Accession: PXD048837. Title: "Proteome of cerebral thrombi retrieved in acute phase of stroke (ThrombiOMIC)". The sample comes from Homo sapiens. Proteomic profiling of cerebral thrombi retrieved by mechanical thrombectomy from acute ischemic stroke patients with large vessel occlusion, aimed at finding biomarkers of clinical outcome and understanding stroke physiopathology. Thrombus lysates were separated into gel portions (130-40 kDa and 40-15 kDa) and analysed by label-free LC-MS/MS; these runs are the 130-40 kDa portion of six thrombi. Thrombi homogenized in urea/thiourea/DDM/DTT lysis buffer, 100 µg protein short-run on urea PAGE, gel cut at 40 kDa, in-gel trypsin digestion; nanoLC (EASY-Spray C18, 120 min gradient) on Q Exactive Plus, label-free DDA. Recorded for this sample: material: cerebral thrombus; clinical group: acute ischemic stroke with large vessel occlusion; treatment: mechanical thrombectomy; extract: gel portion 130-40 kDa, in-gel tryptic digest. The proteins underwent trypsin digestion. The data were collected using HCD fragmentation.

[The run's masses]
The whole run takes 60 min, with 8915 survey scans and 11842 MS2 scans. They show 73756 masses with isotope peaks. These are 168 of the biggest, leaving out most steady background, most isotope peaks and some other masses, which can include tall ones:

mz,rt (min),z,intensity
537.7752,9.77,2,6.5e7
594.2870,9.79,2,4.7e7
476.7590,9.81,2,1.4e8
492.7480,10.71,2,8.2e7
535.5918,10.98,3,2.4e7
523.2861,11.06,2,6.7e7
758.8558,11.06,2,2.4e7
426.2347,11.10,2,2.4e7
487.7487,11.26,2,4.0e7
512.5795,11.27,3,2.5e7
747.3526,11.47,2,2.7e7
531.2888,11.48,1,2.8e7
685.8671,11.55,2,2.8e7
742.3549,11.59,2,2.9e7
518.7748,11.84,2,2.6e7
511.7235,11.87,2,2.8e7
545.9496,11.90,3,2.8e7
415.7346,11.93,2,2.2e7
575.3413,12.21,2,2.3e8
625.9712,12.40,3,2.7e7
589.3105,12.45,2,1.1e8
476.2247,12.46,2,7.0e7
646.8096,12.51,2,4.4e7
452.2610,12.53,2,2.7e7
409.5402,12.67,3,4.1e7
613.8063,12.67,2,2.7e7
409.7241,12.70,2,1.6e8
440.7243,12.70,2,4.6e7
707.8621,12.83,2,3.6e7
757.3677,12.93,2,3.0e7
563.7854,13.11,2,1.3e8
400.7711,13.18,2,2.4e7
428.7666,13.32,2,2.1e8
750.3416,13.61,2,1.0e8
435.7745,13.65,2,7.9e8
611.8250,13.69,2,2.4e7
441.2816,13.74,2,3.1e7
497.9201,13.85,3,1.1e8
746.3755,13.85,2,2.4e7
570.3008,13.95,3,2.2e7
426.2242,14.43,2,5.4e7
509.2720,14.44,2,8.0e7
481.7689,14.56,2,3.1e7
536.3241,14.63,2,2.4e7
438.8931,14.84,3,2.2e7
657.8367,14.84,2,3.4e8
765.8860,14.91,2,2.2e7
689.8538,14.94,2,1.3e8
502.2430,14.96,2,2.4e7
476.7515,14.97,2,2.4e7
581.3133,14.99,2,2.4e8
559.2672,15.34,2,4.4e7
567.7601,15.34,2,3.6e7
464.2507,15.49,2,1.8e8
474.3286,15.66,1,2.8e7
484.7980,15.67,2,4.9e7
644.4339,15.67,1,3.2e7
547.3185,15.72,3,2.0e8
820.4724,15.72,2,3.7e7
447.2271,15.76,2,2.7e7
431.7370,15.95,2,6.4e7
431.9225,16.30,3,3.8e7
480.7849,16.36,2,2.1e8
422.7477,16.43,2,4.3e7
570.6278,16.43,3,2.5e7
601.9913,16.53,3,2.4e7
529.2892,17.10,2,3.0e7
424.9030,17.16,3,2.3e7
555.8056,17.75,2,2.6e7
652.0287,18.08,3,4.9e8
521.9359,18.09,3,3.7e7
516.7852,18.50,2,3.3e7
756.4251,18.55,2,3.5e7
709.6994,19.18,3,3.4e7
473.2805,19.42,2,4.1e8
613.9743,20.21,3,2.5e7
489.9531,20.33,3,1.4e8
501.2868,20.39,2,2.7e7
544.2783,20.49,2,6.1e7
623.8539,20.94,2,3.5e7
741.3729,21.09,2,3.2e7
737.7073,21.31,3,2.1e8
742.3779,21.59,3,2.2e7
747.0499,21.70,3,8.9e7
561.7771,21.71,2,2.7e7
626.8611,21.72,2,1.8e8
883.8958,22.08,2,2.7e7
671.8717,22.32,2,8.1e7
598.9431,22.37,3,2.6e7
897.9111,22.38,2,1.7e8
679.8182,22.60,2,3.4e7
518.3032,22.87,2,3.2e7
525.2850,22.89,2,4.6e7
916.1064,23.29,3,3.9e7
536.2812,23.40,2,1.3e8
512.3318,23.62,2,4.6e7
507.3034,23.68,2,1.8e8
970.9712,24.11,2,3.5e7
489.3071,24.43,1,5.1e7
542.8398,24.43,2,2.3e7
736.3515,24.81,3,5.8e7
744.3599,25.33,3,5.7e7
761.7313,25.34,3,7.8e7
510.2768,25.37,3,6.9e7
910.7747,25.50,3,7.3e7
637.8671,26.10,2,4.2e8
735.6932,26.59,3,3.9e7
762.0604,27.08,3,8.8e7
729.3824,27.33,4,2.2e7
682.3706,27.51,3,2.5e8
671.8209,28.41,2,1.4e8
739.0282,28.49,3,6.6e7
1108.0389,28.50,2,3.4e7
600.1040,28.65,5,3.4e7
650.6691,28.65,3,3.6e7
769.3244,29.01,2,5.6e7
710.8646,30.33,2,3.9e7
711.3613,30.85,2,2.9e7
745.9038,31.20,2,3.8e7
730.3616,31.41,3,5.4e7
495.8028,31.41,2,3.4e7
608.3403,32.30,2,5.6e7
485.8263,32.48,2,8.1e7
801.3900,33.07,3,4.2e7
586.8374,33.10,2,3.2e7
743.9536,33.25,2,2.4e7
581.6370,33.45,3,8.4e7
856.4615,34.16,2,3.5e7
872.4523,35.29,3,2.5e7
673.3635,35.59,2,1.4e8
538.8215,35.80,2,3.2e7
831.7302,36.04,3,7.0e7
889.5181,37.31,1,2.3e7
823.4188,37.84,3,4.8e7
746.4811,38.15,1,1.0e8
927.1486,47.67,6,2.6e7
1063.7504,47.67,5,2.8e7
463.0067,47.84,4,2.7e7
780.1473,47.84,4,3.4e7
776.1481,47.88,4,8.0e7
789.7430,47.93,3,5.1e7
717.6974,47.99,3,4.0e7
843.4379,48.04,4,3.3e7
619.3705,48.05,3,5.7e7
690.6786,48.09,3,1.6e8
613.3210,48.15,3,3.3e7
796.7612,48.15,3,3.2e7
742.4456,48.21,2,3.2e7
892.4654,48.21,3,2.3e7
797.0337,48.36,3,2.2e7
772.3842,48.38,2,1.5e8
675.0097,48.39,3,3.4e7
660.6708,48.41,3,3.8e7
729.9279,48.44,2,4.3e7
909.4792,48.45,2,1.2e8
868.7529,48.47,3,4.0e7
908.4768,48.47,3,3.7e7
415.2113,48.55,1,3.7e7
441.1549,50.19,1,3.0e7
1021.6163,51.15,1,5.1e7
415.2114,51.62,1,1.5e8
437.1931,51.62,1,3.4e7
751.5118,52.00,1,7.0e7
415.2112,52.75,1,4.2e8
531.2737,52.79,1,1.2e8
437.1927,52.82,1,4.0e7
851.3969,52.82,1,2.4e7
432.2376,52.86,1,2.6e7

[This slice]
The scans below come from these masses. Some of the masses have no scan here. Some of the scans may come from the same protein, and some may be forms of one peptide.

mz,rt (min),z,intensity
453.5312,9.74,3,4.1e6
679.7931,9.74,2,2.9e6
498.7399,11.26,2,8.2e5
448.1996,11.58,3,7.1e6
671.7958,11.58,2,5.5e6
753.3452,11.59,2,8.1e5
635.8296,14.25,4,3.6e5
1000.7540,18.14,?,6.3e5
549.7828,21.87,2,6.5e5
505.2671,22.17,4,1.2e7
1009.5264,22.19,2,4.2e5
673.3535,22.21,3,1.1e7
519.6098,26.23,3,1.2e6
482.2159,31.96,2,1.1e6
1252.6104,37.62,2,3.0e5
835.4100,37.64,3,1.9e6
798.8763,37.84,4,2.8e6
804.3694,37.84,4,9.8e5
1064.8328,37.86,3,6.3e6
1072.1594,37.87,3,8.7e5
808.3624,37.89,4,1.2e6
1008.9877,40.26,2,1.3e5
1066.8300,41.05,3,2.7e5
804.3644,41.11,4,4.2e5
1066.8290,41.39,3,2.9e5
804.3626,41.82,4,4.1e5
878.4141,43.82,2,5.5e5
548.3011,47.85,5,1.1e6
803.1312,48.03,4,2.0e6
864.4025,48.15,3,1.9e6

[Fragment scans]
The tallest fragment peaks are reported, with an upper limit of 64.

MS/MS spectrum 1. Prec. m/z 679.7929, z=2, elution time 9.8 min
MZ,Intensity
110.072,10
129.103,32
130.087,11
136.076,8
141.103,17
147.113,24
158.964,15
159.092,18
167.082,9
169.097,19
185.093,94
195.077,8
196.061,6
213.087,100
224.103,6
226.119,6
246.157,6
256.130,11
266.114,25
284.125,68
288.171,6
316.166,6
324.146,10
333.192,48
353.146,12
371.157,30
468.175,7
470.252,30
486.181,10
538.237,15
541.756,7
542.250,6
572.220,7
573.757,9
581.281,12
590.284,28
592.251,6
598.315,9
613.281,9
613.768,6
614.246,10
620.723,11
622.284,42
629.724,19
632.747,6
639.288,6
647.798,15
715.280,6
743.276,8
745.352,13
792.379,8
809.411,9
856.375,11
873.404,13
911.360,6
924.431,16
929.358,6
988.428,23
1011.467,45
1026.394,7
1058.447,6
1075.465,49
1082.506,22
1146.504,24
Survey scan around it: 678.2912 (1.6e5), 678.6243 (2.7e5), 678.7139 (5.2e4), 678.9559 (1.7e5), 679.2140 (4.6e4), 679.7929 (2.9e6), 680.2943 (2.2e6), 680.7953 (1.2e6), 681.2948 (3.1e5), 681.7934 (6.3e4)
Peptide candidates:
#1 DPASDQM[Oxidation]QHWK, 99%
Protein: Catalase (CAT, P04040)
Interpreted peaks: 147.113 y1, 333.192 y2, 470.252 y3, 598.315 y4, 745.352 y5, 873.404 y6, 988.428 y7, 1075.465 y8, 538.237 y8++, 1146.504 y9, 573.757 y9++, 622.284 y10++, 213.087 b2, 284.125 b3, 371.157 b4, 486.181 b5, 614.246 b6, 1026.394 b9, 129.103 y1-H2O, 130.087 y1-NH3, 316.166 y2-NH3, 581.281 y4-NH3, 809.411 y6-CH4SO, 856.375 y6-NH3, 924.431 y7-CH4SO, 1011.467 y8-CH4SO, 1058.447 y8-NH3, 1082.506 y9-CH4SO, 541.756 y9-CH4SO++, 590.284 y10-CH4SO++, 613.281 y10-H2O++, 613.768 y10-NH3++, 195.077 b2-H2O, 266.114 b3-H2O, 353.146 b4-H2O, 468.175 b5-H2O, 743.276 b7-H2O, 185.093 a2, 256.130 a3, 647.798 parent-CH4SO++, 141.103 PA-CO internal, 169.097 PA internal, 324.146 HW internal, 110.072 H immonium, 159.092 W immonium

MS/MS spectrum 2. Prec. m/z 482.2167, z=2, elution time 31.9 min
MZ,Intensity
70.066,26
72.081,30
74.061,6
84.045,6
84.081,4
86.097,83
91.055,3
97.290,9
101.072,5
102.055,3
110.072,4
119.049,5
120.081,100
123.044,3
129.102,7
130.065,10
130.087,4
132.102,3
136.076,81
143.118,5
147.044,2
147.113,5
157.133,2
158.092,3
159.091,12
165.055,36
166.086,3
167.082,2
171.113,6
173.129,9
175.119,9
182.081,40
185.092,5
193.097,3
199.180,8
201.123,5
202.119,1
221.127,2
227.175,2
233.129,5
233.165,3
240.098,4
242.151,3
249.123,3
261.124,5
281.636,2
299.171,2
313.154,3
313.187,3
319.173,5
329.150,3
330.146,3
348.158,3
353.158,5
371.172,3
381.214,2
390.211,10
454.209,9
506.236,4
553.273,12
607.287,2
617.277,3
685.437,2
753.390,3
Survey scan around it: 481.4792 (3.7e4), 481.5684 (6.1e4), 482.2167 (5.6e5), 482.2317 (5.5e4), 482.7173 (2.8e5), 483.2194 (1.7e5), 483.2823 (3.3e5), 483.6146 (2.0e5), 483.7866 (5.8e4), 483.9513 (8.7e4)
Peptide candidates: unassigned

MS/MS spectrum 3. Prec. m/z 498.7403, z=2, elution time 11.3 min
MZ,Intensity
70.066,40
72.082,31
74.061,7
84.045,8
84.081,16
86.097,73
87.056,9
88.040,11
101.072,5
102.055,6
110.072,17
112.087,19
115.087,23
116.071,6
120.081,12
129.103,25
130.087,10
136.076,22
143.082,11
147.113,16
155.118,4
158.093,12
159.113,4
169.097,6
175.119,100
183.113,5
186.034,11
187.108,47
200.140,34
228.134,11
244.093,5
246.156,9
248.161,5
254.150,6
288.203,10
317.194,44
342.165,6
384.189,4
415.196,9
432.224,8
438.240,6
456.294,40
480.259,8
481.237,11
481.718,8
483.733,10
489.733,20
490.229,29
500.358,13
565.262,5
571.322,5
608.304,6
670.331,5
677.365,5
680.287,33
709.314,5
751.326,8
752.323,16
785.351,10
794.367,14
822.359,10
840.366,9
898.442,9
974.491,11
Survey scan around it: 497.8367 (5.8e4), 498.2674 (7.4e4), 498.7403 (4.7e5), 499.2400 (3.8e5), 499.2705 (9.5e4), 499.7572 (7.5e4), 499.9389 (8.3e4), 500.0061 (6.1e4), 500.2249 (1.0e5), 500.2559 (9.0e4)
Peptide candidates:
#1 NLSVEDAAR with a sodium ion in place of a proton (+21.982 Da); the site is not settled, 90%
Protein: Catalase (CAT, P04040)
Interpreted peaks: 175.119 y1, 246.156 y2, 317.194 y3, 432.224 y4, 228.134 b2, 565.262 b5, 680.287 b6, 751.326 b7, 822.359 b8, 158.093 y1-NH3, 415.196 y4-NH3, 752.323 y7-NH3, 87.056 a1, 200.140 a2, 794.367 a8, 489.733 parent-H2O++, 490.229 parent-NH3++, 115.087 AA-CO internal, 143.082 AA internal, 159.113 SV-CO internal, 169.097 SV-H2O internal, 187.108 SV internal, 72.082 V immonium, 86.097 L/I immonium, 88.040 D immonium, 112.087 R-NH3 immonium

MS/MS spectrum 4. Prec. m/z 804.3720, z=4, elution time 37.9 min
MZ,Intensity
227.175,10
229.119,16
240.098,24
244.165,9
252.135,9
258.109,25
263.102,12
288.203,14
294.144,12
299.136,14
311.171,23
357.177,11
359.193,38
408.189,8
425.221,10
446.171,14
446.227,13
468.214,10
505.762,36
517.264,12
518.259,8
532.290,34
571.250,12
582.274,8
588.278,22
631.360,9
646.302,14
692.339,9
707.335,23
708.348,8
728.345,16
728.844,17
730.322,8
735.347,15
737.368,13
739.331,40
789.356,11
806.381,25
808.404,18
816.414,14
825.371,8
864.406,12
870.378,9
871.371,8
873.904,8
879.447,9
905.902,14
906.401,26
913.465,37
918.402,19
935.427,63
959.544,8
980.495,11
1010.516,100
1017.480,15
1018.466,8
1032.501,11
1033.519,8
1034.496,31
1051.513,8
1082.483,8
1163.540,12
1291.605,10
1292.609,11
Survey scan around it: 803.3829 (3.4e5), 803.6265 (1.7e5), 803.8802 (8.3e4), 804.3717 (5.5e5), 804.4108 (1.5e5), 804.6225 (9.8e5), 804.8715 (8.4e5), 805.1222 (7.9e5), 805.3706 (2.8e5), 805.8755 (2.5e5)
Peptide candidates:
#1 NPVNYFAEVEQIAFDPSNM[Oxidation]PPGIEASPDK, carrying a sodium ion in place of a proton (+21.982 Da) at an undetermined site, 90%
Protein: Catalase (CAT, P04040)
Interpreted peaks: 359.193 y3, 446.227 y4, 517.264 y5, 646.302 y6, 816.414 y8, 913.465 y9, 1010.516 y10, 505.762 y10++, 728.345 y14++, 870.378 y16++, 905.902 y17++, 311.171 b3, 588.278 b5, 735.347 b6, 806.381 b7, 935.427 b8, 1034.496 b9, 1163.540 b10, 1291.605 b11, 873.904 y17-CH4SO++, 1082.483 y20-NH3++, 294.144 b3-NH3, 408.189 b4-NH3, 571.250 b5-NH3, 789.356 b7-NH3, 918.402 b8-NH3, 1017.480 b9-NH3, 229.119 EV internal, 240.098 EQ-H2O internal, 252.135 PPG internal, 258.109 EQ internal, 299.136 PSN internal, 357.177 VEQ internal, 446.171 PSNM[Oxidation] internal, 692.339 PVNYFA internal, 728.844 y14++ M+1, 906.401 y17++ M+1, 1292.609 b11 M+1

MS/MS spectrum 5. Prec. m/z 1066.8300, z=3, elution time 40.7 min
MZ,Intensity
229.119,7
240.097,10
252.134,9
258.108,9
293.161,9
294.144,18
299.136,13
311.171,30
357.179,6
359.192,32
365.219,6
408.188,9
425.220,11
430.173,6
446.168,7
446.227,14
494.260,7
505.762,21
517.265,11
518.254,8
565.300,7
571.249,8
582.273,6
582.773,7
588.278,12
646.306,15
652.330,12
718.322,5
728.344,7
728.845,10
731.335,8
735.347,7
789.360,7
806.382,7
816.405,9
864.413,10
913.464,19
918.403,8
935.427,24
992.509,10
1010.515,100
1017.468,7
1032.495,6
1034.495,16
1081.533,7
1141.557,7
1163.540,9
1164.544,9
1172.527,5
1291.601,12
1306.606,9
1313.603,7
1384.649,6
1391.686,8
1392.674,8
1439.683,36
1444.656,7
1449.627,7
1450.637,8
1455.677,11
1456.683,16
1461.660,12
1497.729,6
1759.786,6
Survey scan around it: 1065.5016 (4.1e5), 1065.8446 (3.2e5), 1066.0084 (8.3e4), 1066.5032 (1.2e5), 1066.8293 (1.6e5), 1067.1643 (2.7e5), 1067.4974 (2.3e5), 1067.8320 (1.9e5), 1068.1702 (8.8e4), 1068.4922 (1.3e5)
Relative to scan 4, the neutral mass is about 15.99 Da lighter. Recurring here: scan 4's y3, y4, y5, y6, y8, y9, y10 and y10++.
Peptide candidates:
#1 NPVNYFAEVEQIAFDPSNMPPGIEASPDK plus a sodium ion in place of a proton (+21.982 Da), site not determined, 90%
Protein: Catalase (CAT, P04040)
Interpreted peaks: 359.192 y3, 446.227 y4, 517.265 y5, 646.306 y6, 816.405 y8, 913.464 y9, 1010.515 y10, 505.762 y10++, 1141.557 y11, 1439.683 y14, 1444.656 y26++, 311.171 b3, 588.278 b5, 735.347 b6, 806.382 b7, 935.427 b8, 1034.495 b9, 1163.540 b10, 1291.601 b11, 1759.786 b15, 992.509 y10-H2O, 293.161 b3-H2O, 294.144 b3-NH3, 408.188 b4-NH3, 571.249 b5-NH3, 718.322 b6-NH3, 789.360 b7-NH3, 918.403 b8-NH3, 1017.468 b9-NH3, 229.119 EV internal, 240.097 EQ-H2O internal, 252.134 PPG internal, 258.108 EQ internal, 299.136 PSN internal, 357.179 VEQ internal, 365.219 PPGI internal, 430.173 PSNM internal, 494.260 PPGIE internal, 565.300 PPGIEA internal, 1164.544 b10 M+1

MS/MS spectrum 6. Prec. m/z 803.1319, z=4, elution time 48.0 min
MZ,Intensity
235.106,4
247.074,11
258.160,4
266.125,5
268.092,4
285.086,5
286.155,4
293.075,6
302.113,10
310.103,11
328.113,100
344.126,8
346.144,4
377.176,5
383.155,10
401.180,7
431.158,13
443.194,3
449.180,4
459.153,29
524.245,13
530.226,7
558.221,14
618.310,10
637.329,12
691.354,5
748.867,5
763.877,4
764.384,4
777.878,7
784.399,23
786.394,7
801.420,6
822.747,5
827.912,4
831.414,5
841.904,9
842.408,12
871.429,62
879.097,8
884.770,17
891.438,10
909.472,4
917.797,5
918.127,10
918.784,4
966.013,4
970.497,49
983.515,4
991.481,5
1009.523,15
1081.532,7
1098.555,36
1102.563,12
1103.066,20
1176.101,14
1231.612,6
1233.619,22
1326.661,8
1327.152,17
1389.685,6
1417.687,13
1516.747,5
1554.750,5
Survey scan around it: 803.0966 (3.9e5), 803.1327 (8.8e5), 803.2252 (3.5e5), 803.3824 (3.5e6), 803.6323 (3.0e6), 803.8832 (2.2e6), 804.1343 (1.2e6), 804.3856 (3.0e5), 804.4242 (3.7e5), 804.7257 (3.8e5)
Peptide candidates:
#1 DPDMVWDFWSLRPESLHQVSFLFSDR, 99%
Protein: Catalase (CAT, P04040)
Interpreted peaks: 377.176 y3, 524.245 y4, 637.329 y5, 784.399 y6, 871.429 y7, 970.497 y8, 1098.555 y9, 618.310 y10++, 831.414 y14++, 909.472 y15++, 966.013 y16++, 1009.523 y17++, 1102.563 y18++, 1176.101 y19++, 1233.619 y20++, 822.747 y20+++, 1326.661 y21++, 884.770 y21+++, 917.797 y22+++, 328.113 b3, 459.153 b4, 558.221 b5, 1081.532 y9-NH3, 310.103 b3-H2O, 431.158 a4, 530.226 a5, 235.106 SF internal, 247.074 DM internal, 258.160 VW-CO internal, 266.125 HQ internal, 286.155 VW internal, 302.113 WD internal, 344.126 PDM internal, 346.144 DMV internal, 401.180 VWD internal, 443.194 PDMV internal, 449.180 WDF internal, 918.127 y22+++ M+1, 1103.066 y18++ M+1, 1327.152 y21++ M+1

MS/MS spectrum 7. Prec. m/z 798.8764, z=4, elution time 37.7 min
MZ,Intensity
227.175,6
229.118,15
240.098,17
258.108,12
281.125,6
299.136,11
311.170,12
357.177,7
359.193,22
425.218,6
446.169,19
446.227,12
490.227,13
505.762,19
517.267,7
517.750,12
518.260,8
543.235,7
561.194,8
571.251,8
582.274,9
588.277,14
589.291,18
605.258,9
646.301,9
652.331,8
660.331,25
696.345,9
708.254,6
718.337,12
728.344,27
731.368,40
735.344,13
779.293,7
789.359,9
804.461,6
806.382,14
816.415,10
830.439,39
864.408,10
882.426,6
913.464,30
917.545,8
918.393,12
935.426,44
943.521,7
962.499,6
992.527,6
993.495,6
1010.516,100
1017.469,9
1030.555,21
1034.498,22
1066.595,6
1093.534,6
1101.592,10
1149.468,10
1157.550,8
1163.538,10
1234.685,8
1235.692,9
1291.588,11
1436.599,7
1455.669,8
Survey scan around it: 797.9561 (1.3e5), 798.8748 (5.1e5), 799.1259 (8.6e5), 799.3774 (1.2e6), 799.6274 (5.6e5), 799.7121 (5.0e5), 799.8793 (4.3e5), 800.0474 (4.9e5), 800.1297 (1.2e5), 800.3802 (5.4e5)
Compared with scan 4, the neutral mass is about 21.98 Da lighter. Shared peaks include scan 4's y4, y5, y6, y8, y9, y10, y10++ and y14++.
Peptide candidates:
#1 NPVNYFAEVEQIAFDPSNM[Oxidation]PPGIEASPDK, 99%
Protein: Catalase (CAT, P04040)
Interpreted peaks: 359.193 y3, 446.227 y4, 517.267 y5, 646.301 y6, 816.415 y8, 913.464 y9, 1010.516 y10, 505.762 y10++, 1157.550 y11, 1455.669 y14, 728.344 y14++, 311.170 b3, 425.218 b4, 588.277 b5, 735.344 b6, 806.382 b7, 935.426 b8, 1034.498 b9, 1163.538 b10, 1291.588 b11, 993.495 y10-NH3, 696.345 y14-CH4SO++, 571.251 b5-NH3, 789.359 b7-NH3, 918.393 b8-NH3, 1017.469 b9-NH3, 229.118 EV internal, 240.098 EQ-H2O internal, 258.108 EQ internal, 281.125 PSN-H2O internal, 299.136 PSN internal, 357.177 VEQ internal, 446.169 PSNM[Oxidation] internal

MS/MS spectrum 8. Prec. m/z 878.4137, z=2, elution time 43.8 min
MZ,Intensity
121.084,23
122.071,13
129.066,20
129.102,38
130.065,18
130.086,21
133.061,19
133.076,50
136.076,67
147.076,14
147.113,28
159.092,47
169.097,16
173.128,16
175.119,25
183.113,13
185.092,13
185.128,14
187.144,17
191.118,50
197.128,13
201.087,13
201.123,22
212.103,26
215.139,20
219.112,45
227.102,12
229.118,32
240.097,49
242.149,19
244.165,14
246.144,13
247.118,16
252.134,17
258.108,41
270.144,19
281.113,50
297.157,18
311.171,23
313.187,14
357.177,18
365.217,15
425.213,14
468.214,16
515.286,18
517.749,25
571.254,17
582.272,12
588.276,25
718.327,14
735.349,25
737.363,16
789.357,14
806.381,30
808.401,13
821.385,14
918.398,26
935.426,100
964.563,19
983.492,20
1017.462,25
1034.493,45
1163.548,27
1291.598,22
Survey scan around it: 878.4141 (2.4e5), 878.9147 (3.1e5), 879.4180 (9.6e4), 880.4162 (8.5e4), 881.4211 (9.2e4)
Peptide candidates:
#1 NPVNYFAEVEQIAFD, 50%
#2 NPVNYFAEVEQLAFD, 50%
The I/L forms fit the peaks equally well.
Protein: Catalase (CAT, P04040)
Interpreted peaks, assuming the first: 281.113 y2, 212.103 b2, 311.171 b3, 425.213 b4, 588.276 b5, 735.349 b6, 806.381 b7, 935.426 b8, 1034.493 b9, 1163.548 b10, 1291.598 b11, 571.254 b5-NH3, 718.327 b6-NH3, 789.357 b7-NH3, 918.398 b8-NH3, 1017.462 b9-NH3, 313.187 QIA internal, 357.177 VEQ internal, 136.076 Y immonium

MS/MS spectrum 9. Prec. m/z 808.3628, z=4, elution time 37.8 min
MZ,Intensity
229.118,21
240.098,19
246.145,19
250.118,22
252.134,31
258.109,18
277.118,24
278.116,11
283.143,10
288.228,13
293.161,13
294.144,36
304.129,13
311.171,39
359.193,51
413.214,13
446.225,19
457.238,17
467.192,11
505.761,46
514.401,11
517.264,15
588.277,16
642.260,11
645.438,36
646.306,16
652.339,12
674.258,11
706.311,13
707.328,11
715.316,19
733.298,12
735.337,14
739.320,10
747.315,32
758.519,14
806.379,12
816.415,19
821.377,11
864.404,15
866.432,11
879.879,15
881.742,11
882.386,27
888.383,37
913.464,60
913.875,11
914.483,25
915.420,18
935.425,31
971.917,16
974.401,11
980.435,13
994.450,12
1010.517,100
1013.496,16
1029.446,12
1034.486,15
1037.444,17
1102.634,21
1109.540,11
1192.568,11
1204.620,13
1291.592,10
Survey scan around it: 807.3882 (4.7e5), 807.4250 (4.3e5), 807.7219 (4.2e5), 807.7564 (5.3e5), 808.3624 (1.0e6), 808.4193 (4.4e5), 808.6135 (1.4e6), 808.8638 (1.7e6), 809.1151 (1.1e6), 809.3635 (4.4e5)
Against scan 7, the neutral mass is about 37.95 Da heavier. Recurring here: scan 7's y3, y4, y5, y6, y8, y9, y10 and y10++.
Peptide candidates:
#1 NPVNYFAEVEQIAFDPSNM[Oxidation]PPGIEASPDK with a calcium ion in place of two protons (+37.947 Da) (unlocalised), 90%
Protein: Catalase (CAT, P04040)
Interpreted peaks: 359.193 y3, 446.225 y4, 517.264 y5, 646.306 y6, 816.415 y8, 913.464 y9, 457.238 y9++, 1010.517 y10, 505.761 y10++, 913.875 y17++, 311.171 b3, 588.277 b5, 735.337 b6, 806.379 b7, 935.425 b8, 1034.486 b9, 1291.592 b11, 293.161 b3-H2O, 294.144 b3-NH3, 229.118 EV internal, 240.098 EQ-H2O internal, 252.134 PPG internal, 258.109 EQ internal

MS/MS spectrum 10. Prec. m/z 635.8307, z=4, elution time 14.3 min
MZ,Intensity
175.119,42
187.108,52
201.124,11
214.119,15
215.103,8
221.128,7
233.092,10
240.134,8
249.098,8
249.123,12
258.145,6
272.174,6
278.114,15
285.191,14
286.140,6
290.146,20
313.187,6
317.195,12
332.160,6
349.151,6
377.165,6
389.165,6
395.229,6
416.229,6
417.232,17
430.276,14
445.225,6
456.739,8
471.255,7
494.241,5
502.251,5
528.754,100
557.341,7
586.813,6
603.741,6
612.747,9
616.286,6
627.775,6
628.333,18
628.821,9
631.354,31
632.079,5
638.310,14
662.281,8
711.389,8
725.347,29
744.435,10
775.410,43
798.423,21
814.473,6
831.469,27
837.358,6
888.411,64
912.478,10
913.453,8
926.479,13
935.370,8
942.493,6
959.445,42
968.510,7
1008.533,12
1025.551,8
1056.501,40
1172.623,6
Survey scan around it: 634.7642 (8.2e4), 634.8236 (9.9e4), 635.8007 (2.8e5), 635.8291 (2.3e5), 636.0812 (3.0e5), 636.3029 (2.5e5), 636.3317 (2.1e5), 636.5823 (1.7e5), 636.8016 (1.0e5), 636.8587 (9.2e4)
Peptide candidates:
#1 YNAEKPKN[Deamidated]AIHTFVQSGSHLAAR, 85%
Protein: Catalase (CAT, P04040)
Interpreted peaks: 175.119 y1, 317.195 y3, 430.276 y4, 711.389 y7, 798.423 y8, 926.479 y9, 1025.551 y10, 1172.623 y11, 586.813 y11++, 278.114 b2, 349.151 b3, 1008.533 y10-NH3, 628.333 y12-H2O++, 628.821 y12-NH3++

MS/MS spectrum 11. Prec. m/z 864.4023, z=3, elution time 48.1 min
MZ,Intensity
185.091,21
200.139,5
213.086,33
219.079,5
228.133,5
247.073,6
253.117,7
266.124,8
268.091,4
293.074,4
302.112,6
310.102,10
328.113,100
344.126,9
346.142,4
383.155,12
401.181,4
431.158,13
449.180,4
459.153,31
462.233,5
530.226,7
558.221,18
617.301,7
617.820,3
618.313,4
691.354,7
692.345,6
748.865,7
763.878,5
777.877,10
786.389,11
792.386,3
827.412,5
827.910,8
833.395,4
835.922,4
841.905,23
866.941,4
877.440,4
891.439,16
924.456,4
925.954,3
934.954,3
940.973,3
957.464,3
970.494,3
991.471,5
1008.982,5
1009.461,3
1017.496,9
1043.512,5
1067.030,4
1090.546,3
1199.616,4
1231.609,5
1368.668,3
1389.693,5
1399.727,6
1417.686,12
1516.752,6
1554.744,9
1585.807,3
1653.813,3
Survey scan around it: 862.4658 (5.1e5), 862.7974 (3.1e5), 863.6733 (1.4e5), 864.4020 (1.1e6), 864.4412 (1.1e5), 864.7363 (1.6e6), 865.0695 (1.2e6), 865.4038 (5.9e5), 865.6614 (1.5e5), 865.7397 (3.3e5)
Compared with scan 6, this peptide measures about 618.31 Da lighter. The peaks in common include that scan's b3, b4 and b5. Moved by the same mass, divided by the ion's charge: that scan's y7 to 253.117 (y2 here), y19++ to 866.941 (y14++ here), y20++ to 924.456 (y15++ here), y21++ to 1017.496 (y16++ here).
Peptide candidates:
#1 DPDMVWDFWSLRPESLHQVSF, 99%
Protein: Catalase (CAT, P04040)
Interpreted peaks: 253.117 y2, 617.301 y5, 1043.512 y9, 1199.616 y10, 1399.727 y12, 1585.807 y13, 866.941 y14++, 924.456 y15++, 1017.496 y16++, 1067.030 y17++, 213.086 b2, 328.113 b3, 459.153 b4, 558.221 b5, 462.233 y4-H2O, 1008.982 y16-NH3++, 310.102 b3-H2O, 185.091 a2, 431.158 a4, 530.226 a5, 200.139 QV-CO internal, 219.079 DM-CO internal, 228.133 QV internal, 247.073 DM internal, 266.124 HQ internal, 302.112 WD internal, 344.126 PDM internal, 346.142 DMV internal, 401.181 VWD internal, 449.180 WDF internal

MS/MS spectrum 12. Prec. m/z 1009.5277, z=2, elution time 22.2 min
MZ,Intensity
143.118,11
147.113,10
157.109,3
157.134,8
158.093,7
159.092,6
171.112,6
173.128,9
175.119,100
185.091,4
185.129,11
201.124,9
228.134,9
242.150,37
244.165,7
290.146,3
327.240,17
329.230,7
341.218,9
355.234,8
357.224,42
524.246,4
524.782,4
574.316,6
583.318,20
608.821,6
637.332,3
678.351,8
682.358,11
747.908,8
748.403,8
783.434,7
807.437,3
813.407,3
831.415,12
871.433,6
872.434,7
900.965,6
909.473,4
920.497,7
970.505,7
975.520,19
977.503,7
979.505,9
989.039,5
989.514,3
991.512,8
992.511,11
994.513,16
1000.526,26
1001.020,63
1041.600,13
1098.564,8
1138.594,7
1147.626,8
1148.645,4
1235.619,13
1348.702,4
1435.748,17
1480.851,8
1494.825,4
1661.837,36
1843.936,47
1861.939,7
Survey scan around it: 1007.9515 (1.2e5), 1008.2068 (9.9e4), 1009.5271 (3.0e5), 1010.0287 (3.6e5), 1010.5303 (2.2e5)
Relative to scan 6, the neutral mass is about 1191.46 Da lighter. Shared peaks include scan 6's y4, y5, y7, y8, y9, y14++ and y15++.
Peptide candidates:
#1 SLRPESLHQVSFLFSDR, 99%
Protein: Catalase (CAT, P04040)
Interpreted peaks: 175.119 y1, 290.146 y2, 524.246 y4, 637.332 y5, 871.433 y7, 970.505 y8, 1098.564 y9, 1235.619 y10, 1348.702 y11, 1435.748 y12, 1661.837 y14, 831.415 y14++, 909.473 y15++, 201.124 b2, 357.224 b3, 583.318 b5, 783.434 b7, 920.497 b8, 524.782 b9++, 1147.626 b10, 574.316 b10++, 1494.825 b13, 747.908 b13++, 1843.936 b16, 157.109 y1-H2O, 158.093 y1-NH3, 900.965 y15-NH3++, 608.821 b11-H2O++, 682.358 b12-H2O++, 173.128 a2, 329.230 a3, 1000.526 parent-H2O++, 1001.020 parent-NH3++, 228.134 QV internal, 872.434 y7 M+1

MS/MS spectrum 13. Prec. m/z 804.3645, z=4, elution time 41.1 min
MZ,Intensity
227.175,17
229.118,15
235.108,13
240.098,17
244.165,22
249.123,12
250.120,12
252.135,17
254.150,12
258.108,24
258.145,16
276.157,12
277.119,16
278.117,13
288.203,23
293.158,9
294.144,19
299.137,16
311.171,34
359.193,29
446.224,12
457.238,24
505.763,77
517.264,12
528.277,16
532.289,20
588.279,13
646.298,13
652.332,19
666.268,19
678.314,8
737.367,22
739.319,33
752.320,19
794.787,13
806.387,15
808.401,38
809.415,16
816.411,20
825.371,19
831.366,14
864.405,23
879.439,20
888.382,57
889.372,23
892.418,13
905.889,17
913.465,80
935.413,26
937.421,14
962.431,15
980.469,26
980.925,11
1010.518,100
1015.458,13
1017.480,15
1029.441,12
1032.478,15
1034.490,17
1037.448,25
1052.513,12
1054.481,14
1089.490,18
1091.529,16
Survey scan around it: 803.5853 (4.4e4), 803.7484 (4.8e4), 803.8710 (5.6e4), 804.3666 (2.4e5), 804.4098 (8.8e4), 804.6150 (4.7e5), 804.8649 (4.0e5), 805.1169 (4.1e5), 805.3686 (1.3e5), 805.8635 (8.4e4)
Against scan 9, this peptide measures about 15.99 Da lighter. Recurring here: that scan's y4, y5, y6, y8, y9, y9++, y10 and y10++. Shifted by that mass, divided by the ion's charge: that scan's y17++ to 905.889.
Peptide candidates:
#1 NPVNYFAEVEQIAFDPSNMPPGIEASPDK + a calcium ion in place of two protons (+37.947 Da) (site open), 90%
Protein: Catalase (CAT, P04040)
Interpreted peaks: 359.193 y3, 446.224 y4, 517.264 y5, 646.298 y6, 816.411 y8, 913.465 y9, 457.238 y9++, 1010.518 y10, 505.763 y10++, 905.889 y17++, 962.431 y18++, 311.171 b3, 588.279 b5, 806.387 b7, 1034.490 b9, 293.158 b3-H2O, 294.144 b3-NH3, 1017.480 b9-NH3, 229.118 EV internal, 240.098 EQ-H2O internal, 250.120 NY-CO internal, 252.135 PPG internal, 258.108 EQ internal, 278.117 NY internal, 299.137 PSN internal

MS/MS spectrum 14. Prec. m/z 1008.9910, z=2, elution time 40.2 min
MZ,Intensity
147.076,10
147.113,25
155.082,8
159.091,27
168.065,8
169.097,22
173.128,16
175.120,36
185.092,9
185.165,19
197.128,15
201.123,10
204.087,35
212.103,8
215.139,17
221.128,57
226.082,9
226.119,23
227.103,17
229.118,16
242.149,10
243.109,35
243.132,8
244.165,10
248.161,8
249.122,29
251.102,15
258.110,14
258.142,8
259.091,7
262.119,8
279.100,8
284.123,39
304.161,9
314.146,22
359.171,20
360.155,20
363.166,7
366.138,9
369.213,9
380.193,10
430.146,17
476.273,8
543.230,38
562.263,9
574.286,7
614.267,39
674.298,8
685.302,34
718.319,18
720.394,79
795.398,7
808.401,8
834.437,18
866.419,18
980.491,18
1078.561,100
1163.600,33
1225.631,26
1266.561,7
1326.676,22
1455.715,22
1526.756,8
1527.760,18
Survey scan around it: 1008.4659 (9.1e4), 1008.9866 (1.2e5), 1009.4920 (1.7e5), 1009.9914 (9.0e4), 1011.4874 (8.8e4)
Peptide candidates:
#1 TFNQAETFPFNPFDLTK, 99%
Protein: Catalase (CAT, P04040)
Interpreted peaks: 147.113 y1, 248.161 y2, 476.273 y4, 720.394 y6, 834.437 y7, 1078.561 y9, 1225.631 y10, 1326.676 y11, 1455.715 y12, 1526.756 y13, 249.122 b2, 363.166 b3, 562.263 b5, 221.128 a2, 314.146 NQA internal, 359.171 PFN internal, 360.155 PFD internal, 574.286 PFDLT internal, 718.319 PFNPFD internal

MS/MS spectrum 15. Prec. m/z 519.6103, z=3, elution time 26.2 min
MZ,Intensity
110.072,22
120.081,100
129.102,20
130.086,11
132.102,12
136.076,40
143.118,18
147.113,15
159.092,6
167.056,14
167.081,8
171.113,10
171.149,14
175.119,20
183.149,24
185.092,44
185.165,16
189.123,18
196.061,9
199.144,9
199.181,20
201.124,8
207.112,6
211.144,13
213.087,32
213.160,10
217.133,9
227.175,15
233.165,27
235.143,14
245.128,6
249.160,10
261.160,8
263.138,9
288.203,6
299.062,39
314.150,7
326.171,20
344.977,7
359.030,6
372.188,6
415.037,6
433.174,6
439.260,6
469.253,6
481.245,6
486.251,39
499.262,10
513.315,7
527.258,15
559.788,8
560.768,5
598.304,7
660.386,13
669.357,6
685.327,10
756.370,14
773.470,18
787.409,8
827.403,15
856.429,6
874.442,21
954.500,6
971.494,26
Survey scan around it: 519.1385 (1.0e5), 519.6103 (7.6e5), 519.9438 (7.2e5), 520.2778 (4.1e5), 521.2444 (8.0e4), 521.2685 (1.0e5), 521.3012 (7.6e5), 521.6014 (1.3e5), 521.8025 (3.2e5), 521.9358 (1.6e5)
Peptide candidates:
#1 DPILFPSFIHS[Formyl]QK, 85%
Protein: Catalase (CAT, P04040)
Interpreted peaks: 147.113 y1, 527.258 y4, 787.409 y6, 874.442 y7, 971.494 y8, 486.251 y8++, 559.788 y9++, 213.087 b2, 326.171 b3, 439.260 b4, 129.102 y1-H2O, 130.086 y1-NH3, 372.188 y3-H2O, 856.429 y7-H2O, 185.092 a2, 110.072 H immonium, 120.081 F immonium

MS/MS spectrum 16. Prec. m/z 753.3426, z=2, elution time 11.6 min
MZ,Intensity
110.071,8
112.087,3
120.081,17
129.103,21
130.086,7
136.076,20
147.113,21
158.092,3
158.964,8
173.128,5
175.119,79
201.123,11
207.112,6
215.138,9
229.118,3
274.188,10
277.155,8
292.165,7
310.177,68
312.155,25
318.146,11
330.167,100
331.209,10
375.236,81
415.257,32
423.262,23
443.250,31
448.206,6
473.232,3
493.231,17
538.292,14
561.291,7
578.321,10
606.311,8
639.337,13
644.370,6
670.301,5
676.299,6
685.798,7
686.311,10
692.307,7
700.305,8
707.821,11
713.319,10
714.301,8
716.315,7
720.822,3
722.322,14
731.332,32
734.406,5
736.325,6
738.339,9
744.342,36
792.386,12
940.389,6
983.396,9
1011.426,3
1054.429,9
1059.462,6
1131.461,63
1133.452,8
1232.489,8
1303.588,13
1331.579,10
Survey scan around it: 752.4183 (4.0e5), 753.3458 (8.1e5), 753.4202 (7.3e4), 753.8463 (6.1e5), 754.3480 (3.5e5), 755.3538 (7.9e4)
Peptide candidates: unknown

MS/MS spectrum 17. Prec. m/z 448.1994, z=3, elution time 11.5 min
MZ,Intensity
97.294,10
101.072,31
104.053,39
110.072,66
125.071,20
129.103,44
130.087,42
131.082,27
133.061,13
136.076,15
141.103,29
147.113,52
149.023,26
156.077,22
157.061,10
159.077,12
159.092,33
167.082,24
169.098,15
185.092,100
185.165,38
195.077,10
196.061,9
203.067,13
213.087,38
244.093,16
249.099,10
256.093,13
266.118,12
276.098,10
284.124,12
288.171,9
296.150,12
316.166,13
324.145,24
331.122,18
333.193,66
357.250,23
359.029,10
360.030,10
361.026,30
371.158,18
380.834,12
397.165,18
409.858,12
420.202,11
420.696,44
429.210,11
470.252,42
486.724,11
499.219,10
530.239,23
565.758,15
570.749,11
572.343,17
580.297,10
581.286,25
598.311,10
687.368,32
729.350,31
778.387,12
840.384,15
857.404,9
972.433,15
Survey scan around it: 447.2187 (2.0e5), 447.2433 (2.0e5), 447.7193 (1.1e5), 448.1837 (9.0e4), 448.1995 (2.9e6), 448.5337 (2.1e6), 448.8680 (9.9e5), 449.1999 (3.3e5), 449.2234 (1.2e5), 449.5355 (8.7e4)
Compared with scan 1, the neutral mass is about 15.99 Da lighter. The peaks in common include scan 1's b2, b3, b4, y1, y2, y3 and y4. Shifted by that mass, divided by the ion's charge: that scan's y5 to 729.350, y6 to 857.404, y7 to 972.433, y8++ to 530.239, y9++ to 565.758.
Peptide candidates:
#1 DPASDQMQHWK, 99%
Protein: Catalase (CAT, P04040)
Interpreted peaks: 147.113 y1, 333.193 y2, 470.252 y3, 598.311 y4, 729.350 y5, 857.404 y6, 429.210 y6++, 972.433 y7, 486.724 y7++, 530.239 y8++, 565.758 y9++, 409.858 y10+++, 213.087 b2, 284.124 b3, 371.158 b4, 129.103 y1-H2O, 130.087 y1-NH3, 316.166 y2-NH3, 580.297 y4-H2O, 581.286 y4-NH3, 840.384 y6-NH3, 420.696 y6-NH3++, 195.077 b2-H2O, 266.118 b3-H2O, 185.092 a2, 131.082 AS-CO internal, 141.103 PA-CO internal, 159.077 AS internal, 169.098 PA internal, 203.067 SD internal, 244.093 DQ internal, 296.150 HW-CO internal, 324.145 HW internal, 397.165 MQH internal, 499.219 PASDQ internal, 101.072 Q immonium, 104.053 M immonium, 110.072 H immonium, 159.092 W immonium

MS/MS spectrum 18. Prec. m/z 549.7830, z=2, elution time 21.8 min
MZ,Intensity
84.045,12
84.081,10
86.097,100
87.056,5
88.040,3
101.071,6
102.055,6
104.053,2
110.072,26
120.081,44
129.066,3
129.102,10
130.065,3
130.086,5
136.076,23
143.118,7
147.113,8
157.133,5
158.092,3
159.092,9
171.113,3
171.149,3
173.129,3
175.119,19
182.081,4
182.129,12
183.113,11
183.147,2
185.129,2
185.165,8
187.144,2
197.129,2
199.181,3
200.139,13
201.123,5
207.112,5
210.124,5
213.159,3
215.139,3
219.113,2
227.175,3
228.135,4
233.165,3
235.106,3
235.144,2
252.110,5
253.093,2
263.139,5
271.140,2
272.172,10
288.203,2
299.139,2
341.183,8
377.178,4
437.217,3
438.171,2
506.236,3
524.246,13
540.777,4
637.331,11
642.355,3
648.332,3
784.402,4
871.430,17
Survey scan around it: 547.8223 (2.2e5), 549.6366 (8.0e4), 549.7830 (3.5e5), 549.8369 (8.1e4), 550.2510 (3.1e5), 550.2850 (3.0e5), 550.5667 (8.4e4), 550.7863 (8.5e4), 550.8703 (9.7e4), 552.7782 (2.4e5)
Compared with scan 12, the neutral mass is about 919.49 Da lighter. The peaks in common include that scan's y1, y4, y5 and y7. Shifted by that mass: that scan's b10 to 228.135 (b2 here).
Peptide candidates:
#1 QVSFLFSDR, 99%
Protein: Catalase (CAT, P04040)
Interpreted peaks: 175.119 y1, 377.178 y3, 524.246 y4, 637.331 y5, 784.402 y6, 871.430 y7, 228.135 b2, 158.092 y1-NH3, 506.236 y4-H2O, 210.124 b2-H2O, 101.071 a1, 200.139 a2, 540.777 parent-H2O++, 207.112 SF-CO internal, 235.106 SF internal, 84.045 Q-NH3 immonium, 86.097 L/I immonium, 88.040 D immonium, 120.081 F immonium

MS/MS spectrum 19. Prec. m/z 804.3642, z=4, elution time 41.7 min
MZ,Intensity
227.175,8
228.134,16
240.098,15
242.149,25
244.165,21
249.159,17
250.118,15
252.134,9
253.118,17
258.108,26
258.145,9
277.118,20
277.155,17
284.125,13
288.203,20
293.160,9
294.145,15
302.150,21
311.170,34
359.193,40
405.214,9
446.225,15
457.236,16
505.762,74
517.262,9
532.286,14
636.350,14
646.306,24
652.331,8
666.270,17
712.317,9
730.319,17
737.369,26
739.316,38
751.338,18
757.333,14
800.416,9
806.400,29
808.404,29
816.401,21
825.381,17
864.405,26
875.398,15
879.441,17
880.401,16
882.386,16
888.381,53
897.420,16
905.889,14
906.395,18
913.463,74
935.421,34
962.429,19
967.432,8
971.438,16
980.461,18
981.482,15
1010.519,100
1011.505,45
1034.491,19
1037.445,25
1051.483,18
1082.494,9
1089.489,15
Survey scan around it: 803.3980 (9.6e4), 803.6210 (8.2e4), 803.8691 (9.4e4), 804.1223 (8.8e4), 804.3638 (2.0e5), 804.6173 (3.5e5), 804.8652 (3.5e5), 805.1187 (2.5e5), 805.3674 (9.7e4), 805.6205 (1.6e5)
Peptide candidates:
#1 NPVNYFAEVEQIAFDPSNMPPGIEASPDK + a calcium ion in place of two protons (+37.947 Da) (site open), 40%
Protein: Catalase (CAT, P04040), if the peptide is right
Interpreted peaks: 359.193 y3, 446.225 y4, 517.262 y5, 646.306 y6, 816.401 y8, 913.463 y9, 457.236 y9++, 1010.519 y10, 505.762 y10++, 905.889 y17++, 962.429 y18++, 311.170 b3, 935.421 b8, 1034.491 b9, 293.160 b3-H2O, 294.145 b3-NH3, 252.134 PPG internal, 906.395 y17++ M+1

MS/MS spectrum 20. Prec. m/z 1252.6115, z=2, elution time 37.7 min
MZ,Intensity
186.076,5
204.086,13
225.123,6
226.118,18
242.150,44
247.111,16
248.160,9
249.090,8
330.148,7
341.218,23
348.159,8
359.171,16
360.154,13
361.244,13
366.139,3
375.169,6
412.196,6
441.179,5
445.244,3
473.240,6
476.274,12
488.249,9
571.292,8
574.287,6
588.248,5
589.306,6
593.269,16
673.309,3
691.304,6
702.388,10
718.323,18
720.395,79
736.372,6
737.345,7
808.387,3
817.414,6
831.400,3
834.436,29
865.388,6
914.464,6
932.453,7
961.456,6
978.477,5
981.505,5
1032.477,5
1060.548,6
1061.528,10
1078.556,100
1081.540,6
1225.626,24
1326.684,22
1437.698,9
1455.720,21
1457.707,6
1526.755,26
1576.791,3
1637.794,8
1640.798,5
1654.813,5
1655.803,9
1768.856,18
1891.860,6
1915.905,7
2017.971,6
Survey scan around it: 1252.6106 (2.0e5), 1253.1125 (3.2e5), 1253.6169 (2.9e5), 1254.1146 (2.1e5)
Compared with scan 14, the neutral mass is about 487.24 Da heavier. Shared peaks include that scan's y4, y6, y7, y9, y10, y11, y12 and y13. Shifted by that mass: that scan's b2 to 736.372 (b6 here).
Peptide candidates:
#1 IQVM[Oxidation]TFNQAETFPFNPFDLTK, 99%
Protein: Catalase (CAT, P04040)
Interpreted peaks: 248.160 y2, 361.244 y3, 476.274 y4, 720.395 y6, 834.436 y7, 981.505 y8, 1078.556 y9, 1225.626 y10, 1326.684 y11, 1455.720 y12, 1526.755 y13, 1654.813 y14, 1768.856 y15, 1915.905 y16, 242.150 b2, 341.218 b3, 488.249 b4, 589.306 b5, 736.372 b6, 978.477 b8, 702.388 y6-H2O, 817.414 y7-NH3, 1060.548 y9-H2O, 1061.528 y9-NH3, 1437.698 y12-H2O, 1637.794 y14-NH3, 225.123 b2-NH3, 571.292 b5-H2O, 961.456 b8-NH3, 1032.477 b9-NH3, 247.111 VM[Oxidation] internal, 249.090 M[Oxidation]T internal, 330.148 VM[Oxidation]T-H2O internal, 348.159 VM[Oxidation]T internal, 359.171 PFN internal, 360.154 PFD internal, 375.169 QVM[Oxidation] internal, 473.240 PFDL internal, 574.287 PFDLT internal, 718.323 PFNPFD internal, 1655.803 y14 M+1

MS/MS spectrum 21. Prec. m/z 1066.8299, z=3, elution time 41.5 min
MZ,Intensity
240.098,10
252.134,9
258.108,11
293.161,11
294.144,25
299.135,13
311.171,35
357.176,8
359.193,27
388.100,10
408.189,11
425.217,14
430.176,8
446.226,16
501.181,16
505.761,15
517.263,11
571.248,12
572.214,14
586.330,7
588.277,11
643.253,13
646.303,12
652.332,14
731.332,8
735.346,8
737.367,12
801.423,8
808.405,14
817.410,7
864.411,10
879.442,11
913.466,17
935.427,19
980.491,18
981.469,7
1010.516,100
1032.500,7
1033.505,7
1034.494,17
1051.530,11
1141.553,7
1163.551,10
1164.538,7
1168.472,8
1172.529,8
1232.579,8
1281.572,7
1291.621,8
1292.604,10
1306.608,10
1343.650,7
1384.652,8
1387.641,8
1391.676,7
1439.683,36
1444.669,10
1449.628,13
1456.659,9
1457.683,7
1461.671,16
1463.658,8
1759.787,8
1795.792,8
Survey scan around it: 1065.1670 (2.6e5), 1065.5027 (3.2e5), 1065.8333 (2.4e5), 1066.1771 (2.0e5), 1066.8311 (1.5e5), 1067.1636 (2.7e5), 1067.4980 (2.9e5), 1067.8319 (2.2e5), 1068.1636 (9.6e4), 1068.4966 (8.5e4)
Same precursor as scan 5. The peaks in common include scan 5's y5, y6, y9, y10, y10++, y11, y14 and y26++.
Peptide candidates:
#1 NPVNYFAEVEQIAFDPSNMPPGIEASPDK plus a sodium ion in place of a proton (+21.982 Da), site not determined, 90%
Protein: Catalase (CAT, P04040)
Interpreted peaks: 359.193 y3, 446.226 y4, 517.263 y5, 646.303 y6, 913.466 y9, 1010.516 y10, 505.761 y10++, 1141.553 y11, 1439.683 y14, 1232.579 y23++, 1387.641 y25++, 1444.669 y26++, 311.171 b3, 425.217 b4, 588.277 b5, 735.346 b6, 935.427 b8, 1034.494 b9, 1163.551 b10, 1759.787 b15, 293.161 b3-H2O, 294.144 b3-NH3, 408.189 b4-NH3, 571.248 b5-NH3, 240.098 EQ-H2O internal, 252.134 PPG internal, 258.108 EQ internal, 299.135 PSN internal, 357.176 VEQ internal, 430.176 PSNM internal

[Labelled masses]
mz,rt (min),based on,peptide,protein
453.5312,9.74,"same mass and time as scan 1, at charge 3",DPASDQM[Oxidation]QHWK,CAT
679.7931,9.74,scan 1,DPASDQM[Oxidation]QHWK,CAT
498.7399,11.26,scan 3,"NLSVEDAAR, carrying a sodium ion in place of a proton (+21.982 Da) at an undetermined site",CAT
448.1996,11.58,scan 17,DPASDQMQHWK,CAT
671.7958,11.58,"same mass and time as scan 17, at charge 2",DPASDQMQHWK,CAT
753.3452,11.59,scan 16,unlabelled,-
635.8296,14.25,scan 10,YNAEKPKN[Deamidated]AIHTFVQSGSHLAAR,CAT
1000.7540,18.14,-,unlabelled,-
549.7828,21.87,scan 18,QVSFLFSDR,CAT
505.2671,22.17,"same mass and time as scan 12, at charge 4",SLRPESLHQVSFLFSDR,CAT
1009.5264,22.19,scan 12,SLRPESLHQVSFLFSDR,CAT
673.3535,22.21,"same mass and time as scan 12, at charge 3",SLRPESLHQVSFLFSDR,CAT
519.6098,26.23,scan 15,DPILFPSFIHS[Formyl]QK,CAT
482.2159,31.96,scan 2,unlabelled,-
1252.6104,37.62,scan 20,IQVM[Oxidation]TFNQAETFPFNPFDLTK,CAT
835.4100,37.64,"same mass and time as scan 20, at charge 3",IQVM[Oxidation]TFNQAETFPFNPFDLTK,CAT
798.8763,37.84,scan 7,NPVNYFAEVEQIAFDPSNM[Oxidation]PPGIEASPDK,CAT
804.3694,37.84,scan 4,"NPVNYFAEVEQIAFDPSNM[Oxidation]PPGIEASPDK, carrying a sodium ion in place of a proton (+21.982 Da) at an undetermined site",CAT
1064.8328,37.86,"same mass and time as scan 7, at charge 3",NPVNYFAEVEQIAFDPSNM[Oxidation]PPGIEASPDK,CAT
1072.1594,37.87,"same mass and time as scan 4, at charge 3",NPVNYFAEVEQIAFDPSNM[Oxidation]PPGIEASPDK with a sodium ion in place of a proton (+21.982 Da); the site is not settled,CAT
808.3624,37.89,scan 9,"NPVNYFAEVEQIAFDPSNM[Oxidation]PPGIEASPDK, carrying a calcium ion in place of two protons (+37.947 Da) at an undetermined site",CAT
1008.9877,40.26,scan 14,TFNQAETFPFNPFDLTK,CAT
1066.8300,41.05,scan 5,NPVNYFAEVEQIAFDPSNMPPGIEASPDK + a sodium ion in place of a proton (+21.982 Da) (site open),CAT
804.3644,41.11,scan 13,NPVNYFAEVEQIAFDPSNMPPGIEASPDK with a calcium ion in place of two protons (+37.947 Da); the site is not settled,CAT
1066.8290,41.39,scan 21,"NPVNYFAEVEQIAFDPSNMPPGIEASPDK, carrying a sodium ion in place of a proton (+21.982 Da) at an undetermined site",CAT
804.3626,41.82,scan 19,"NPVNYFAEVEQIAFDPSNMPPGIEASPDK and a calcium ion in place of two protons (+37.947 Da), position not fixed by the fragments (only a guess)","CAT, if the peptide is right"
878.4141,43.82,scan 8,NPVNYFAEVEQIAFD (I or L uncertain),CAT
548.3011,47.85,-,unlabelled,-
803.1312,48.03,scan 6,DPDMVWDFWSLRPESLHQVSFLFSDR,CAT
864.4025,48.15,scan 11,DPDMVWDFWSLRPESLHQVSF,CAT

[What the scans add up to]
- Scans 1, 3, 4, 5, 6, 7, 8, 9, 10, 11, 12, 13, 14, 15, 17, 18, 20 and 21: 12 peptides of Catalase (CAT, P04040). These scans cover residues 6-16, 157-169, 178-203, 244-252, 281-301, 321-349 and 500-522 of its 527 residues. Scan 19 may belong here too.